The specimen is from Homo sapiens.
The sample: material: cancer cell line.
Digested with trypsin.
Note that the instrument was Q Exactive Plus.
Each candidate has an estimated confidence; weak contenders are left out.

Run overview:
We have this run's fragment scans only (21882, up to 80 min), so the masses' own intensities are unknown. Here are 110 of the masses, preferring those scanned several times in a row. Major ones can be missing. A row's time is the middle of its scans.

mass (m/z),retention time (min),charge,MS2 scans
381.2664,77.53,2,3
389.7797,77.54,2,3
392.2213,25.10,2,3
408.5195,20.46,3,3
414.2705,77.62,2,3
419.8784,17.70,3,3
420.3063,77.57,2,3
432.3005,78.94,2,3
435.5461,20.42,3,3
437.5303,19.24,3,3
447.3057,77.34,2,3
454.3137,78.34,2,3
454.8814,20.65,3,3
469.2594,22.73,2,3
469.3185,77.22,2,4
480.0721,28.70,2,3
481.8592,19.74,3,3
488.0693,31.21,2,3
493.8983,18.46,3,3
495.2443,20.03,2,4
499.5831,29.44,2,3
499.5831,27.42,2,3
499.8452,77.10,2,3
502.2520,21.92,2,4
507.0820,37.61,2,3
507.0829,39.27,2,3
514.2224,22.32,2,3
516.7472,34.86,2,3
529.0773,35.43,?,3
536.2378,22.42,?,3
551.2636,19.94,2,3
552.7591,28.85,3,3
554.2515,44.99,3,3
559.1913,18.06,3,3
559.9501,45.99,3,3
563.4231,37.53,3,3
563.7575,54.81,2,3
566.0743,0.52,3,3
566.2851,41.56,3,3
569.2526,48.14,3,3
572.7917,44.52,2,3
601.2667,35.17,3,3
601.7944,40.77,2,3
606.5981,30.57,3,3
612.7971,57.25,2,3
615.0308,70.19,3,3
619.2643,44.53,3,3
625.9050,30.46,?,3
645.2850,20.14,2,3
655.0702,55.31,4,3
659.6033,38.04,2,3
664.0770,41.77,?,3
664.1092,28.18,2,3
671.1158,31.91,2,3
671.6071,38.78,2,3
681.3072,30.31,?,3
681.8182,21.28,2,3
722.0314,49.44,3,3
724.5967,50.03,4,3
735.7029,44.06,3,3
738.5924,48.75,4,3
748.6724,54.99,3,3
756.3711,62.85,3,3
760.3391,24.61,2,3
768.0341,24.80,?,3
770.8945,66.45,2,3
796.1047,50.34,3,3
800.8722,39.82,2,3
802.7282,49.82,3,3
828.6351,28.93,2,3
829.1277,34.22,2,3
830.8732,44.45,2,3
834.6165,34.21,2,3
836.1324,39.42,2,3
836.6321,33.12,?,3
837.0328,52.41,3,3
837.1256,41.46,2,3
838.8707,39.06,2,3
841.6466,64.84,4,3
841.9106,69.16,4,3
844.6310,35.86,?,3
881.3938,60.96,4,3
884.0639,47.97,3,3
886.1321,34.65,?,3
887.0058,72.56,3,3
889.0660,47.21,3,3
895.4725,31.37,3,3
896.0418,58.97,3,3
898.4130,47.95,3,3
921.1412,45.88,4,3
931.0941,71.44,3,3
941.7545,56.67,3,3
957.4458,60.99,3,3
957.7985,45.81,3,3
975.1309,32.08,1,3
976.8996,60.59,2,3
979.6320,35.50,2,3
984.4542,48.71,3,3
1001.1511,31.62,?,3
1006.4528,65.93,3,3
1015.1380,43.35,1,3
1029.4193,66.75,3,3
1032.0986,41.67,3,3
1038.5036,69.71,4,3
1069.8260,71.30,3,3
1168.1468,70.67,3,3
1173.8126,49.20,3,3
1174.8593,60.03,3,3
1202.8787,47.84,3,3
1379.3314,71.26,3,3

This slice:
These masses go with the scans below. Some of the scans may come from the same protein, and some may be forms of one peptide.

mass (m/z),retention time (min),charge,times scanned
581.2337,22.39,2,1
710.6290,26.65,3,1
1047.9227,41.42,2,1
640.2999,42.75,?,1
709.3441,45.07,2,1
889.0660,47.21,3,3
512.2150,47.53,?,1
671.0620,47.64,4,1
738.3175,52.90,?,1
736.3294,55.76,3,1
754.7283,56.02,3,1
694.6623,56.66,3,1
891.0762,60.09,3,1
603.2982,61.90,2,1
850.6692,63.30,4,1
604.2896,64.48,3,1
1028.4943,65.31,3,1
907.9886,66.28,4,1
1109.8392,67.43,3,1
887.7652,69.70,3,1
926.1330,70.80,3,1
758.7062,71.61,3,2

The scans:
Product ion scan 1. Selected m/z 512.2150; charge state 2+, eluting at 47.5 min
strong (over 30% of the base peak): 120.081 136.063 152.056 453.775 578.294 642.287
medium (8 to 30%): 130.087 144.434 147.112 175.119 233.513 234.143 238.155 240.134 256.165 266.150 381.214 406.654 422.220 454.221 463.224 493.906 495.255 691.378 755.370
First choice: S(+79.97)TLM(+15.99)NFSK
Confidence: moderate
Other contenders: ST(+79.97)LM(+15.99)NFSK - very weak
Assigned peaks under the best match: imm F 120.081, y1-NH3 130.087, y1 147.112, y2 234.143, y3 381.214, precursor-H3PO4++ 463.224, y4 495.255, y5-CH4SO 578.294, y5 642.287, y6-CH4SO 691.378, y6 755.370

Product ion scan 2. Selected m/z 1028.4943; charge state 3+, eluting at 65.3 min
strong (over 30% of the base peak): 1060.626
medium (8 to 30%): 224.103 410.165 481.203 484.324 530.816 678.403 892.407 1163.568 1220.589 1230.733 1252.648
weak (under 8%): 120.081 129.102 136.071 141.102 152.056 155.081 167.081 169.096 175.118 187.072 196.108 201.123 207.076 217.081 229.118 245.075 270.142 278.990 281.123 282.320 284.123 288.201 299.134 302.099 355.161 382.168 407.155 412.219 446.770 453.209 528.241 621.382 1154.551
First choice: GS(+79.97)PGEAPSNIYVEVEDEGLPATLGHPVLR
Confidence: strong
Other contenders: GSPGEAPS(+79.97)NIYVEVEDEGLPATLGHPVLR - very weak
Assigned peaks under the best match: internal-AP-CO 141.102, internal-PG 155.081, internal-AP 169.096, y1 175.118, internal-GE 187.072, internal-VE-CO 201.123, internal-ED-CO 217.081, b3-H3PO4 224.103, internal-VE 229.118, internal-ED 245.075, internal-PAT 270.142, b4-H3PO4 281.123, internal-PGE 284.123, y2 288.201, internal-PSN 299.134, internal-DEG 302.099, internal-PGEA 355.161, b5-H3PO4 410.165, internal-PSNI 412.219, y8++ 446.770, b6-H3PO4 481.203, y4 484.324, y10++ 530.816, y5 621.382, y6 678.403, b10-H3PO4 892.407, y10 1060.626, b12-H3PO4 1154.551, y12 1230.733

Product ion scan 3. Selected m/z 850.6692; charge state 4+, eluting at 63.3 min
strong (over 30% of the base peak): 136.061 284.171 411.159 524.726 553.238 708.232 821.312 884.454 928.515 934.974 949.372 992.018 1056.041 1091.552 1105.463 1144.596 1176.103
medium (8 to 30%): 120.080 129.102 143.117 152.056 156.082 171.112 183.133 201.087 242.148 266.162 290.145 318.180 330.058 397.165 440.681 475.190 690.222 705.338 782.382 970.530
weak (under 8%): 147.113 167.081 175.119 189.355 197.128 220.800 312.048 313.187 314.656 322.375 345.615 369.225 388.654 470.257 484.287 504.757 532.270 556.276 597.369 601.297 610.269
First choice: HT(+79.97)STSNIQVGLAELTSVSNHVSSPFELSIHK
Confidence: weak
Other contenders: HTS(+79.97)TSNIQVGLAELTSVSNHVSSPFELSIHK - very weak; HTST(+79.97)SNIQVGLAELTSVSNHVSSPFELSIHK - very weak; HTSTS(+79.97)NIQVGLAELTSVSNHVSSPFELSIHK - very weak
Assigned peaks under the best match: imm F 120.080, y1-H2O 129.102, internal-GL-CO 143.117, y1 147.113, internal-GL 171.112, internal-AE 201.087, internal-IQ 242.148, y2-H2O 266.162, y2 284.171, b6-H2O++ 345.615, b7++ 411.159, b8++ 475.190, y4 484.287, b9++ 524.726, b10++ 553.238, y5 597.369, b6-H2O 690.222, b6 708.232, b7 821.312, y16++ 884.454, y17++ 934.974, b8 949.372, y8 970.530, y19++ 1056.041, y20++ 1091.552, b10 1105.463, y10 1144.596

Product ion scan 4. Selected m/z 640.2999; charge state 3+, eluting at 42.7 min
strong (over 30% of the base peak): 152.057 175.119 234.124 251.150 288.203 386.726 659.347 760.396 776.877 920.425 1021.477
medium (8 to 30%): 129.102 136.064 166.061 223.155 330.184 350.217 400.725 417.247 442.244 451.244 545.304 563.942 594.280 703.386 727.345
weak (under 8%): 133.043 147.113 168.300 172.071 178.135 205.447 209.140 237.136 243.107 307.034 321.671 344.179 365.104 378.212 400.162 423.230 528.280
First choice: LHVGNIS(+79.97)PTC(+57.02)TNQELR
Confidence: very strong
Other contenders: n/a
Assigned peaks: imm C(cam) 133.043, internal-GN 172.071, y1 175.119, internal-HV-CO 209.140, a2 223.155, internal-HV 237.136, internal-NQ 243.107, b2 251.150, y2 288.203, b3 350.217, b8-H3PO4++ 400.725, y3 417.247, b9-H3PO4++ 451.244, y4-NH3 528.280, y4 545.304, y10-H3PO4++ 594.280, y5 659.347, b7-H3PO4 703.386, y6 760.396, y7 920.425, y8 1021.477

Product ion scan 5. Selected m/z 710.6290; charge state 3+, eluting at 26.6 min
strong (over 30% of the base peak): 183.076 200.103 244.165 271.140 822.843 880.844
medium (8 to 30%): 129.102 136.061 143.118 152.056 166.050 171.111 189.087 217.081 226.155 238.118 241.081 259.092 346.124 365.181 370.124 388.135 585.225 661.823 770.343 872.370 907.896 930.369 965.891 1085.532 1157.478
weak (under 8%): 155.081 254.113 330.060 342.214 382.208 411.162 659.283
First choice: AQAVSEEEEEEEGKSSS(+79.97)PK
Confidence: strong
Other contenders: AQAVSEEEEEEEGKS(+79.97)SSPK - very weak; AQAVSEEEEEEEGKSS(+79.97)SPK - very weak
Assigned peaks under the best match: y1-H2O 129.102, internal-AV-CO 143.118, internal-AV 171.111, b2-NH3 183.076, internal-SE-CO 189.087, b2 200.103, internal-SE 217.081, y2-H2O 226.155, internal-EE-H2O 241.081, y2 244.165, b3-NH3 254.113, internal-EE 259.092, b3 271.140, internal-SEE 346.124, internal-EEE-H2O 370.124, internal-EEE 388.135, y3 411.162, y5 585.225, y7 770.343, y15++ 880.844, y16++ 930.369, y17++ 965.891, y10 1157.478

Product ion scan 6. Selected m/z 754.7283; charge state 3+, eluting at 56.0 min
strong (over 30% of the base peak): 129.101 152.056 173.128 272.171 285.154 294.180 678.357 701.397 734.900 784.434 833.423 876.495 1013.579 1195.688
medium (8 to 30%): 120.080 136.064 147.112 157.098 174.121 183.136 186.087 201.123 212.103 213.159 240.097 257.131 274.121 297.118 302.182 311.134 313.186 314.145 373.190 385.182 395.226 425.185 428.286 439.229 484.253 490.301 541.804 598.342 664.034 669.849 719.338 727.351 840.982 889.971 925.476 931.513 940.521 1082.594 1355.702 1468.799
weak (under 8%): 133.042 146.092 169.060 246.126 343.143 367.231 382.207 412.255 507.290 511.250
First choice: VGQQAIVLC(+57.02)IS(+79.97)PSKPNPVFK
Confidence: very strong
Other contenders: n/a
Assigned peaks: imm F 120.080, a2 129.101, imm C(cam) 133.042, y1 147.112, b2 157.098, internal-GQ 186.087, internal-PN 212.103, internal-IV 213.159, internal-LC(+57.02)-CO 246.126, internal-LC(+57.02) 274.121, b3 285.154, y2 294.180, internal-QAI 313.186, internal-GQQ 314.145, internal-VLC(+57.02) 373.190, internal-GQQA 385.182, internal-QAIV 412.255, b5 484.253, y4 490.301, y9++ 507.290, y10-H3PO4++ 541.804, y11-H3PO4++ 598.342, y12-H3PO4++ 678.357, y6 701.397, y12++ 727.351, y13-H3PO4++ 734.900, y14-H3PO4++ 784.434, y14++ 833.423, y15-H3PO4++ 840.982, y16-H3PO4++ 876.495, y15++ 889.971, y16++ 925.476, y17-H3PO4++ 940.521, y9 1013.579, b10 1082.594, y11-H3PO4 1195.688, y12-H3PO4 1355.702, y13-H3PO4 1468.799

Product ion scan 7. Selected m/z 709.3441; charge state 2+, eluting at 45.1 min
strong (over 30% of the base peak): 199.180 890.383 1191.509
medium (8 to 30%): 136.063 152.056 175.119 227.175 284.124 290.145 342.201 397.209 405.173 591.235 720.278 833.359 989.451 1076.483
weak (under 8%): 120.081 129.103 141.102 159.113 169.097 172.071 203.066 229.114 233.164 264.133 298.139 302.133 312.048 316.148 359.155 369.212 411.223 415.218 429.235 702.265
First choice: ILDSVGIEADDDR
Confidence: very strong
Other contenders: n/a
Assigned peaks: y1 175.119, a2 199.180, internal-DS 203.066, b2 227.175, internal-DSV-H2O 284.124, y2 290.145, internal-LDS-H2O 298.139, internal-DSV 302.133, internal-LDS 316.148, b3 342.201, internal-DSVG 359.155, y3 405.173, b4-H2O 411.223, internal-LDSV 415.218, b4 429.235, y5 591.235, y6-H2O 702.265, y6 720.278, y7 833.359, y8 890.383, y9 989.451, y10 1076.483, y11 1191.509

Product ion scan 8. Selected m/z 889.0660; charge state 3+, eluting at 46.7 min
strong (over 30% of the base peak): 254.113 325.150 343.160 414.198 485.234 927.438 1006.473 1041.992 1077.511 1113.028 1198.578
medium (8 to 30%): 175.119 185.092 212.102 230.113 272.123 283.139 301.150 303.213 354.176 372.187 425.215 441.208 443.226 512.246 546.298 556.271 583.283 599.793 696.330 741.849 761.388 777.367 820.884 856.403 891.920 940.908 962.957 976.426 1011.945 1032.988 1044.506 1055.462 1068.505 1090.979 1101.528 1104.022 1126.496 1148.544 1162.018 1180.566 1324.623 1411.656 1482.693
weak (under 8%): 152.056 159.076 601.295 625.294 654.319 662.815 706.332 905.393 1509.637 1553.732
First choice: (+42.01)-AASAAAASAAAASAASGS(+79.97)PGPGEGSAGGEKR
Confidence: very strong
Other contenders: n/a
Assigned peaks: internal-AS 159.076, y1 175.119, b2 185.092, internal-GPG 212.102, internal-ASA 230.113, b3-H2O 254.113, b3 272.123, internal-ASAA 301.150, y2 303.213, b4-H2O 325.150, b4 343.160, internal-GGEK 372.187, b5 414.198, b6 485.234, y5 546.298, b7 556.271, y13++ 599.793, b8-H2O 625.294, y15-H3PO4++ 662.815, b9-H2O 696.330, y16-H3PO4++ 706.332, y17-H3PO4++ 741.849, y8 761.388, y18-H3PO4++ 777.367, y19-H3PO4++ 820.884, y21-H3PO4++ 891.920, y20++ 905.393, y21++ 940.908, y23-H3PO4++ 962.957, y22++ 976.426, y24-H3PO4++ 1006.473, y23++ 1011.945, y25-H3PO4++ 1041.992, y11 1044.506, y24++ 1055.462, y26-H3PO4++ 1077.511, y25++ 1090.979, y12 1101.528, y27-H3PO4++ 1113.028, y26++ 1126.496, y28-H3PO4++ 1148.544, y27++ 1162.018, y13-H2O 1180.566, y13 1198.578, y15-H3PO4 1324.623, y16-H3PO4 1411.656, y17-H3PO4 1482.693, y16 1509.637, y18-H3PO4 1553.732

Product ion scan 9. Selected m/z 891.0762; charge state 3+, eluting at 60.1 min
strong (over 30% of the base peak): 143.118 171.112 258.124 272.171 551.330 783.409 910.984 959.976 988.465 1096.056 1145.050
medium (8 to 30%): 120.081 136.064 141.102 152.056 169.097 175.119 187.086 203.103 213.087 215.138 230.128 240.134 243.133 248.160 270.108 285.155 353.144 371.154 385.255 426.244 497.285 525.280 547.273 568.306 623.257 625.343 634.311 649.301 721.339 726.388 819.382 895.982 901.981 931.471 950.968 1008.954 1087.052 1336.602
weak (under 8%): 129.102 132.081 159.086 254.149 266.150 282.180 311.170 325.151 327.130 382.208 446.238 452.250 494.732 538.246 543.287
First choice: GLNPDGTPALSTLGGFSPAS(+79.97)KPSS(+79.97)PR
Confidence: moderate
Other contenders: GLNPDGTPALSTLGGFSPAS(+79.97)KPS(+79.97)SPR - very weak
Assigned peaks under the best match: imm F 120.081, internal-PA-CO 141.102, a2 143.118, internal-PA 169.097, b2 171.112, y1 175.119, internal-PD 213.087, internal-TL 215.138, internal-PDG 270.108, y2 272.171, internal-PAL 282.180, b3 285.155, internal-NPD 327.130, internal-PDGT 371.154, b4 382.208, y9-H3PO4++ 494.732, y5-H3PO4 525.280, y10-H3PO4++ 538.246, y5 623.257, y16-H3PO4++ 819.382, y19-H3PO4++ 959.976, y9-H3PO4 988.465, y19++ 1008.954, y23-H3PO4++ 1145.050, y13-H3PO4 1336.602

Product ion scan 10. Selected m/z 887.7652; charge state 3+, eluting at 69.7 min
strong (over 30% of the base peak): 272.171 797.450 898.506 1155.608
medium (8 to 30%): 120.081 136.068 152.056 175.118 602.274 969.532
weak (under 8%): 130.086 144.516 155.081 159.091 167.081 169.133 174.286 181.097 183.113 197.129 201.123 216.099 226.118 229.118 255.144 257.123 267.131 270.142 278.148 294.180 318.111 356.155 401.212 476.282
First choice: TNSAEVT(+79.97)PPVLSVMGEATPVSIEPR
Confidence: weak
Other contenders: TNSAEVTPPVLS(+79.97)VMGEATPVSIEPR - weak
Assigned peaks under the best match: internal-PV-CO 169.133, y1 175.118, internal-LS-H2O 183.113, internal-PV 197.129, internal-LS 201.123, b2 216.099, internal-EV 229.118, y2-NH3 255.144, internal-ATP 270.142, y2 272.171, internal-PPV 294.180, internal-MGE 318.111, b4-H2O 356.155, y3 401.212, b6 602.274, y7 797.450, y8 898.506, y9 969.532, y11 1155.608

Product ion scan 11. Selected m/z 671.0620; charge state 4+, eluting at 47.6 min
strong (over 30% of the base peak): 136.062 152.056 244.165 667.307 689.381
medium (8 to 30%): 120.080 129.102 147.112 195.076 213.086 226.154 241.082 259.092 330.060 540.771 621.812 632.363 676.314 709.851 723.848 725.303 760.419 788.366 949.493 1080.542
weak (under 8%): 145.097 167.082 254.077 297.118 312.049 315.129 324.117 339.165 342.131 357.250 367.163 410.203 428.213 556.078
First choice: KSFSKEELMS(+79.97)SDLEETAGSTSIPK
Confidence: moderate
Other contenders: KSFSKEELMSS(+79.97)DLEETAGSTSIPK - very weak
Assigned peaks under the best match: imm F 120.080, y1-H2O 129.102, y1 147.112, y2-H2O 226.154, y2 244.165, y3 357.250, b7-NH3++ 410.203, b9++ 540.771, y6 632.363, b12-H3PO4++ 676.314, y7 689.381, b12++ 725.303, y8 760.419, b8 949.493, b9 1080.542

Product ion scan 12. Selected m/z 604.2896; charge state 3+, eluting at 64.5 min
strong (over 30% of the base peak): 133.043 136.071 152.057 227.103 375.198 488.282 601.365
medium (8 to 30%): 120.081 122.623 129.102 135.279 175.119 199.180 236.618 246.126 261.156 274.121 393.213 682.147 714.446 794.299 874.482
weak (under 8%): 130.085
First choice: MDYPEMGLC(+57.02)IIINNK
Confidence: strong
Other contenders: n/a
Assigned peaks: y1-H2O 129.102, y1-NH3 130.085, imm C(cam) 133.043, y2 261.156, y3 375.198, y4 488.282, y5 601.365, y6 714.446, y7 874.482

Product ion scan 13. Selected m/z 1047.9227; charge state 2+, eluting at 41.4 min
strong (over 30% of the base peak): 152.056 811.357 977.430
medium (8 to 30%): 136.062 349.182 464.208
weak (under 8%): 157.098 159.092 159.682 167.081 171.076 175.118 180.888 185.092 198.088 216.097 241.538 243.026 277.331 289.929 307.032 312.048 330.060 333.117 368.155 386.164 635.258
First choice: GGTTSWGTSGQPS(+79.97)PSYDSSR
Confidence: strong
Other contenders: n/a
Assigned peaks: internal-PS-CO 157.098, imm W 159.092, internal-PS-H2O 167.081, y1 175.118, internal-PS 185.092, b3-H2O 198.088, b3 216.097, y3 349.182, b5-H2O 386.164, y4 464.208, y7 811.357, y9-H3PO4 977.430

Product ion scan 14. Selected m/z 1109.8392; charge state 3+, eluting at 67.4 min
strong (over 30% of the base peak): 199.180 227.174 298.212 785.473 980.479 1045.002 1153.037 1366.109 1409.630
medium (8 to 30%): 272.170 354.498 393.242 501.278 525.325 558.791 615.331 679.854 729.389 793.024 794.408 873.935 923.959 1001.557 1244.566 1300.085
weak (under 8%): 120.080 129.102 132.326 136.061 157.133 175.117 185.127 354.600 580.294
First choice: LLALS(+79.97)NESDSEENVC(+57.02)EVELDTDLFPRPR
Confidence: weak
Other contenders: LLALSNES(+79.97)DSEENVC(+57.02)EVELDTDLFPRPR - very weak
Assigned peaks under the best match: imm F 120.080, internal-LA-CO 157.133, y1 175.117, internal-LA 185.127, a2 199.180, b2 227.174, y2 272.170, b3 298.212, y6++ 393.242, y8++ 501.278, y4 525.325, y9++ 558.791, y10++ 615.331, y11++ 679.854, y12++ 729.389, y6 785.473, y16++ 980.479, y8 1001.557, y17++ 1045.002, y19++ 1153.037

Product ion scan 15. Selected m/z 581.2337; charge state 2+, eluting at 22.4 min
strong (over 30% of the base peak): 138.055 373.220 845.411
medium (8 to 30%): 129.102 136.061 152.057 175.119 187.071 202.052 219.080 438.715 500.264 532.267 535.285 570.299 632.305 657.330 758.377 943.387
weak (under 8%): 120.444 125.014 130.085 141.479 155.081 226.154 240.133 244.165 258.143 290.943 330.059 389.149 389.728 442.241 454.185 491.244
First choice: AM(+15.99)STSQS(+79.97)PTR
Confidence: very strong
Other contenders: n/a
Assigned peaks: b2-CH4SO 155.081, y1 175.119, b2 219.080, y3 373.220, b4-H2O 389.149, y4-H3PO4 442.241, y5-H3PO4 570.299, y6-H3PO4 657.330, y7-H3PO4 758.377, y8-H3PO4 845.411, y8 943.387

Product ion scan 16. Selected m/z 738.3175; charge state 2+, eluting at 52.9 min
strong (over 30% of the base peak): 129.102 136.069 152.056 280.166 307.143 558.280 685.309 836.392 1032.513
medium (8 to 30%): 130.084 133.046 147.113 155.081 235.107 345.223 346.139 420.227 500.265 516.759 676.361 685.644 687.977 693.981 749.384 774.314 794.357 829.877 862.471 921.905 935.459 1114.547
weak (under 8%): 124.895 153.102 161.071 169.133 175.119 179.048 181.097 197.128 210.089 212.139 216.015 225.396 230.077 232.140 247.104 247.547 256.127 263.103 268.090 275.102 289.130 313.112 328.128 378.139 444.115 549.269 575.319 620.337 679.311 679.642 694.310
First choice: DFT(+79.97)PVC(+57.02)TTELGR
Confidence: very strong
Other contenders: n/a
Assigned peaks: y1 175.119, y2 232.140, a2 235.107, b2 263.103, y3 345.223, b3-H3PO4 346.139, internal-T(+79.97)PV 378.139, b3 444.115, y9++ 516.759, y5 575.319, y6 676.361, y7 836.392, y8 935.459, y9 1032.513

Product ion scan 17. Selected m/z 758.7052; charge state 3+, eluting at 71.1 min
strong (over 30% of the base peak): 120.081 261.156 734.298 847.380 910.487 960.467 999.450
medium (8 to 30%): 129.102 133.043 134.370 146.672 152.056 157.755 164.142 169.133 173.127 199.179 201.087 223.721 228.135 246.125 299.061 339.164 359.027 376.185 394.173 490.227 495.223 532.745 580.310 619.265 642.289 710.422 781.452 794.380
First choice: QQVQLLAEMC(+57.02)ILIDENDNK
Confidence: very strong
Other contenders: n/a
Assigned peaks: y1-H2O 129.102, imm C(cam) 133.043, internal-AE 201.087, internal-QV 228.135, y2 261.156, b3-NH3 339.164, y3 376.185, y4 490.227, b5-NH3 580.310, y5 619.265, b6 710.422, y6 734.298, b7 781.452, y7 847.380, b8 910.487, y8 960.467

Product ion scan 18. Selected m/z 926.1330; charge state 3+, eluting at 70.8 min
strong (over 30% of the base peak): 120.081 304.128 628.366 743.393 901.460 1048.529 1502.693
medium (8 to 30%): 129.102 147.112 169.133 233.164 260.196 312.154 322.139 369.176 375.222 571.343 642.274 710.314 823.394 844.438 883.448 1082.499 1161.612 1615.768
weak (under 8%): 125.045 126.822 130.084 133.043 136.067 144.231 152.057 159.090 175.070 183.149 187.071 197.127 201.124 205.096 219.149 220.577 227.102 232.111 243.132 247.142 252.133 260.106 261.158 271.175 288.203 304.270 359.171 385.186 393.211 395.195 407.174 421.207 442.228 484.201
First choice: SSFVC(+57.02)VLLSHGEEGIIFGTN(+0.98)GPVDLK
Confidence: very strong
Other contenders: n/a
Assigned peaks: imm F 120.081, y1-H2O 129.102, y1-NH3 130.084, imm C(cam) 133.043, y1 147.112, internal-PV-CO 169.133, b2 175.070, internal-GE 187.071, internal-PV 197.127, internal-LS 201.124, internal-FG 205.096, internal-FV-CO 219.149, internal-VC(+57.02)-CO 232.111, internal-IF-CO 233.164, internal-FV 247.142, internal-VC(+57.02) 260.106, y2 260.196, internal-IF 261.158, b3-H2O 304.128, internal-PVD 312.154, b3 322.139, internal-VC(+57.02)V 359.171, internal-N(+0.98)GPV 369.176, y3 375.222, a4 393.211, internal-FVC(+57.02) 407.174, b4 421.207, y9-H2O++ 442.228, y5 571.343, y6 628.366, y7 743.393, y8 844.438, y9-H2O 883.448, y9 901.460, y10 1048.529, y11 1161.612, b14 1502.693, b15 1615.768

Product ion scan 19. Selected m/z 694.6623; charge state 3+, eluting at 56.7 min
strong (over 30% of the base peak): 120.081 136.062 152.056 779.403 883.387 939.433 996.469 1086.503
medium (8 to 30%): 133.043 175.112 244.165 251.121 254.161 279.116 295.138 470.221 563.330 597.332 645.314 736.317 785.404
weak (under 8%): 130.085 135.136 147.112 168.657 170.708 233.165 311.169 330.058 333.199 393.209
First choice: RPPS(+79.97)AFFLFC(+57.02)SEYRPK
Confidence: very strong
Other contenders: n/a
Assigned peaks: imm F 120.081, y1-NH3 130.085, imm C(cam) 133.043, y1 147.112, y2 244.165, b2 254.161, b3-H2O 333.199, b7-H3PO4++ 393.209, y7++ 470.221, y4 563.330, b6 736.317, y6 779.403, b7-H3PO4 785.404, b7 883.387, y7 939.433, b8 996.469, y8 1086.503

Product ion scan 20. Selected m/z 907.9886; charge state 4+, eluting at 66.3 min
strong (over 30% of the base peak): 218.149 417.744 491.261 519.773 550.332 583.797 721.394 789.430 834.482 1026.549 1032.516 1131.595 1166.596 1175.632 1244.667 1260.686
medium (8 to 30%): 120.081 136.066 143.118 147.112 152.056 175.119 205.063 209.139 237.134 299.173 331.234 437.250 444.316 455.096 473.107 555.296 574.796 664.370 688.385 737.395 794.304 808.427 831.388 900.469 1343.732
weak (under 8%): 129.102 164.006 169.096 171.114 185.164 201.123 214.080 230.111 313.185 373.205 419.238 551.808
First choice: HVTVIGGGLM(+15.99)GAGIAQVAAATGHTVVLVDQTEDILAK
Confidence: very strong
Other contenders: n/a
Assigned peaks: y1-H2O 129.102, internal-IG-CO 143.118, y1 147.112, internal-IG 171.114, y2-NH3 201.123, internal-M(+15.99)G 205.063, a2 209.139, y2 218.149, internal-QT 230.111, b2 237.134, internal-AQV 299.173, internal-IAQ 313.185, y3 331.234, b9++ 417.744, b4-H2O 419.238, b4 437.250, y4 444.316, b10++ 491.261, b11++ 519.773, b5 550.332, b12++ 555.296, b13-H2O++ 574.796, b13++ 583.797, b7 664.370, y6 688.385, b8 721.394, y7 789.430, b9 834.482, y8-NH3 900.469, y20++ 1026.549, y9 1032.516, y10 1131.595, b13 1166.596, y23++ 1175.632, y11 1244.667, y25++ 1260.686, y12 1343.732

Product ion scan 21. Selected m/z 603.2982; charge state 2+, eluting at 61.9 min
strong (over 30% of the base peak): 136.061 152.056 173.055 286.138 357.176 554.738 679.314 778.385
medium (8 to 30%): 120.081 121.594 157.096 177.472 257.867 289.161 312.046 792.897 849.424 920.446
First choice: (+43.01)-EIAAVFQDNR
Confidence: strong
Other contenders: n/a
Assigned peaks: imm F 120.081, b1 173.055, b2 286.138, y2 289.161, b3 357.176, y5 679.314, y6 778.385, y7 849.424, y8 920.446

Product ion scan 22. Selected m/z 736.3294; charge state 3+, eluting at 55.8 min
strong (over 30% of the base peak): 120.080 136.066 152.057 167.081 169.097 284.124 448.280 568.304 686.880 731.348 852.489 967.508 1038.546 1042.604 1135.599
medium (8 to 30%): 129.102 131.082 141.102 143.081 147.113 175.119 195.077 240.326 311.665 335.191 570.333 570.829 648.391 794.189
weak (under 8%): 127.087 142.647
First choice: AAS(+79.97)ADSTTEGTPADGFTVLSTK
Confidence: very weak
Other contenders: AASADS(+79.97)TTEGTPADGFTVLSTK - very weak; AASADSTT(+79.97)EGTPADGFTVLSTK - very weak; AASADST(+79.97)TEGTPADGFTVLSTK - very weak
Assigned peaks under the best match: imm F 120.080, y1-H2O 129.102, internal-PA-CO 141.102, b2 143.081, y1 147.113, internal-PA 169.097, internal-PAD 284.124, y3 335.191, y4 448.280, y11++ 568.304, y6 648.391, y8 852.489, y9 967.508, y10 1038.546, y11 1135.599

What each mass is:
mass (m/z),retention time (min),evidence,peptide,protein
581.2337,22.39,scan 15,AM(+15.99)STSQS(+79.97)PTR,ZKSCAN8
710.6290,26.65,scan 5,AQAVSEEEEEEEGKSSS(+79.97)PK (site uncertain),DDX24
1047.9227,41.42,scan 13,GGTTSWGTSGQPS(+79.97)PSYDSSR,TCF12
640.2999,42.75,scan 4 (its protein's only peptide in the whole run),LHVGNIS(+79.97)PTC(+57.02)TNQELR,RBM4B (rests on one peptide)
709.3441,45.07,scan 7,ILDSVGIEADDDR,RPLP2
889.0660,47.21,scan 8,(+42.01)-AASAAAASAAAASAASGS(+79.97)PGPGEGSAGGEKR,TRIM28
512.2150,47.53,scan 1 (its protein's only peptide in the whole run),S(+79.97)TLM(+15.99)NFSK (site uncertain),STON2 (rests on one peptide)
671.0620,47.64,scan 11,KSFSKEELMS(+79.97)SDLEETAGSTSIPK (site uncertain),NOP56
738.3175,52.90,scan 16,DFT(+79.97)PVC(+57.02)TTELGR,PRDX6
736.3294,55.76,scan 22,AAS(+79.97)ADSTTEGTPADGFTVLSTK (only a guess),"MACROH2A1, if the peptide is right"
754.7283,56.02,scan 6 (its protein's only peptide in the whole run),VGQQAIVLC(+57.02)IS(+79.97)PSKPNPVFK,NRF1 (rests on one peptide)
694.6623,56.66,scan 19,RPPS(+79.97)AFFLFC(+57.02)SEYRPK,HMGB1
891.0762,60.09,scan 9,GLNPDGTPALSTLGGFSPAS(+79.97)KPSS(+79.97)PR (site uncertain),CCNL1
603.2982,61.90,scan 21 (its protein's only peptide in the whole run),(+43.01)-EIAAVFQDNR,MRPL10 (rests on one peptide)
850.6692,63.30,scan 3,HT(+79.97)STSNIQVGLAELTSVSNHVSSPFELSIHK (site uncertain),LUZP1
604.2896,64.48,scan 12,MDYPEMGLC(+57.02)IIINNK,CASP3
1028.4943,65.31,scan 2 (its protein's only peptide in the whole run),GS(+79.97)PGEAPSNIYVEVEDEGLPATLGHPVLR (site uncertain),SH2D2A (rests on one peptide)
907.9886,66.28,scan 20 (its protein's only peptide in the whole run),HVTVIGGGLM(+15.99)GAGIAQVAAATGHTVVLVDQTEDILAK,HADH (rests on one peptide)
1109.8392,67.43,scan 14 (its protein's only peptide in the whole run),LLALS(+79.97)NESDSEENVC(+57.02)EVELDTDLFPRPR (site uncertain),DCAF5 (rests on one peptide)
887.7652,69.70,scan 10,TNSAEVT(+79.97)PPVLSVMGEATPVSIEPR (site uncertain),MIDEAS
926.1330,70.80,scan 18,SSFVC(+57.02)VLLSHGEEGIIFGTN(+0.98)GPVDLK,CASP3
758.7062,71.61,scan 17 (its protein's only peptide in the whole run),QQVQLLAEMC(+57.02)ILIDENDNK,IDI1 (rests on one peptide)

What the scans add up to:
- Scans 12 and 18: 2 peptides of Caspase-3 (CASP3, P42574). These scans cover residues 39-53 and 112-137 of its 277 residues.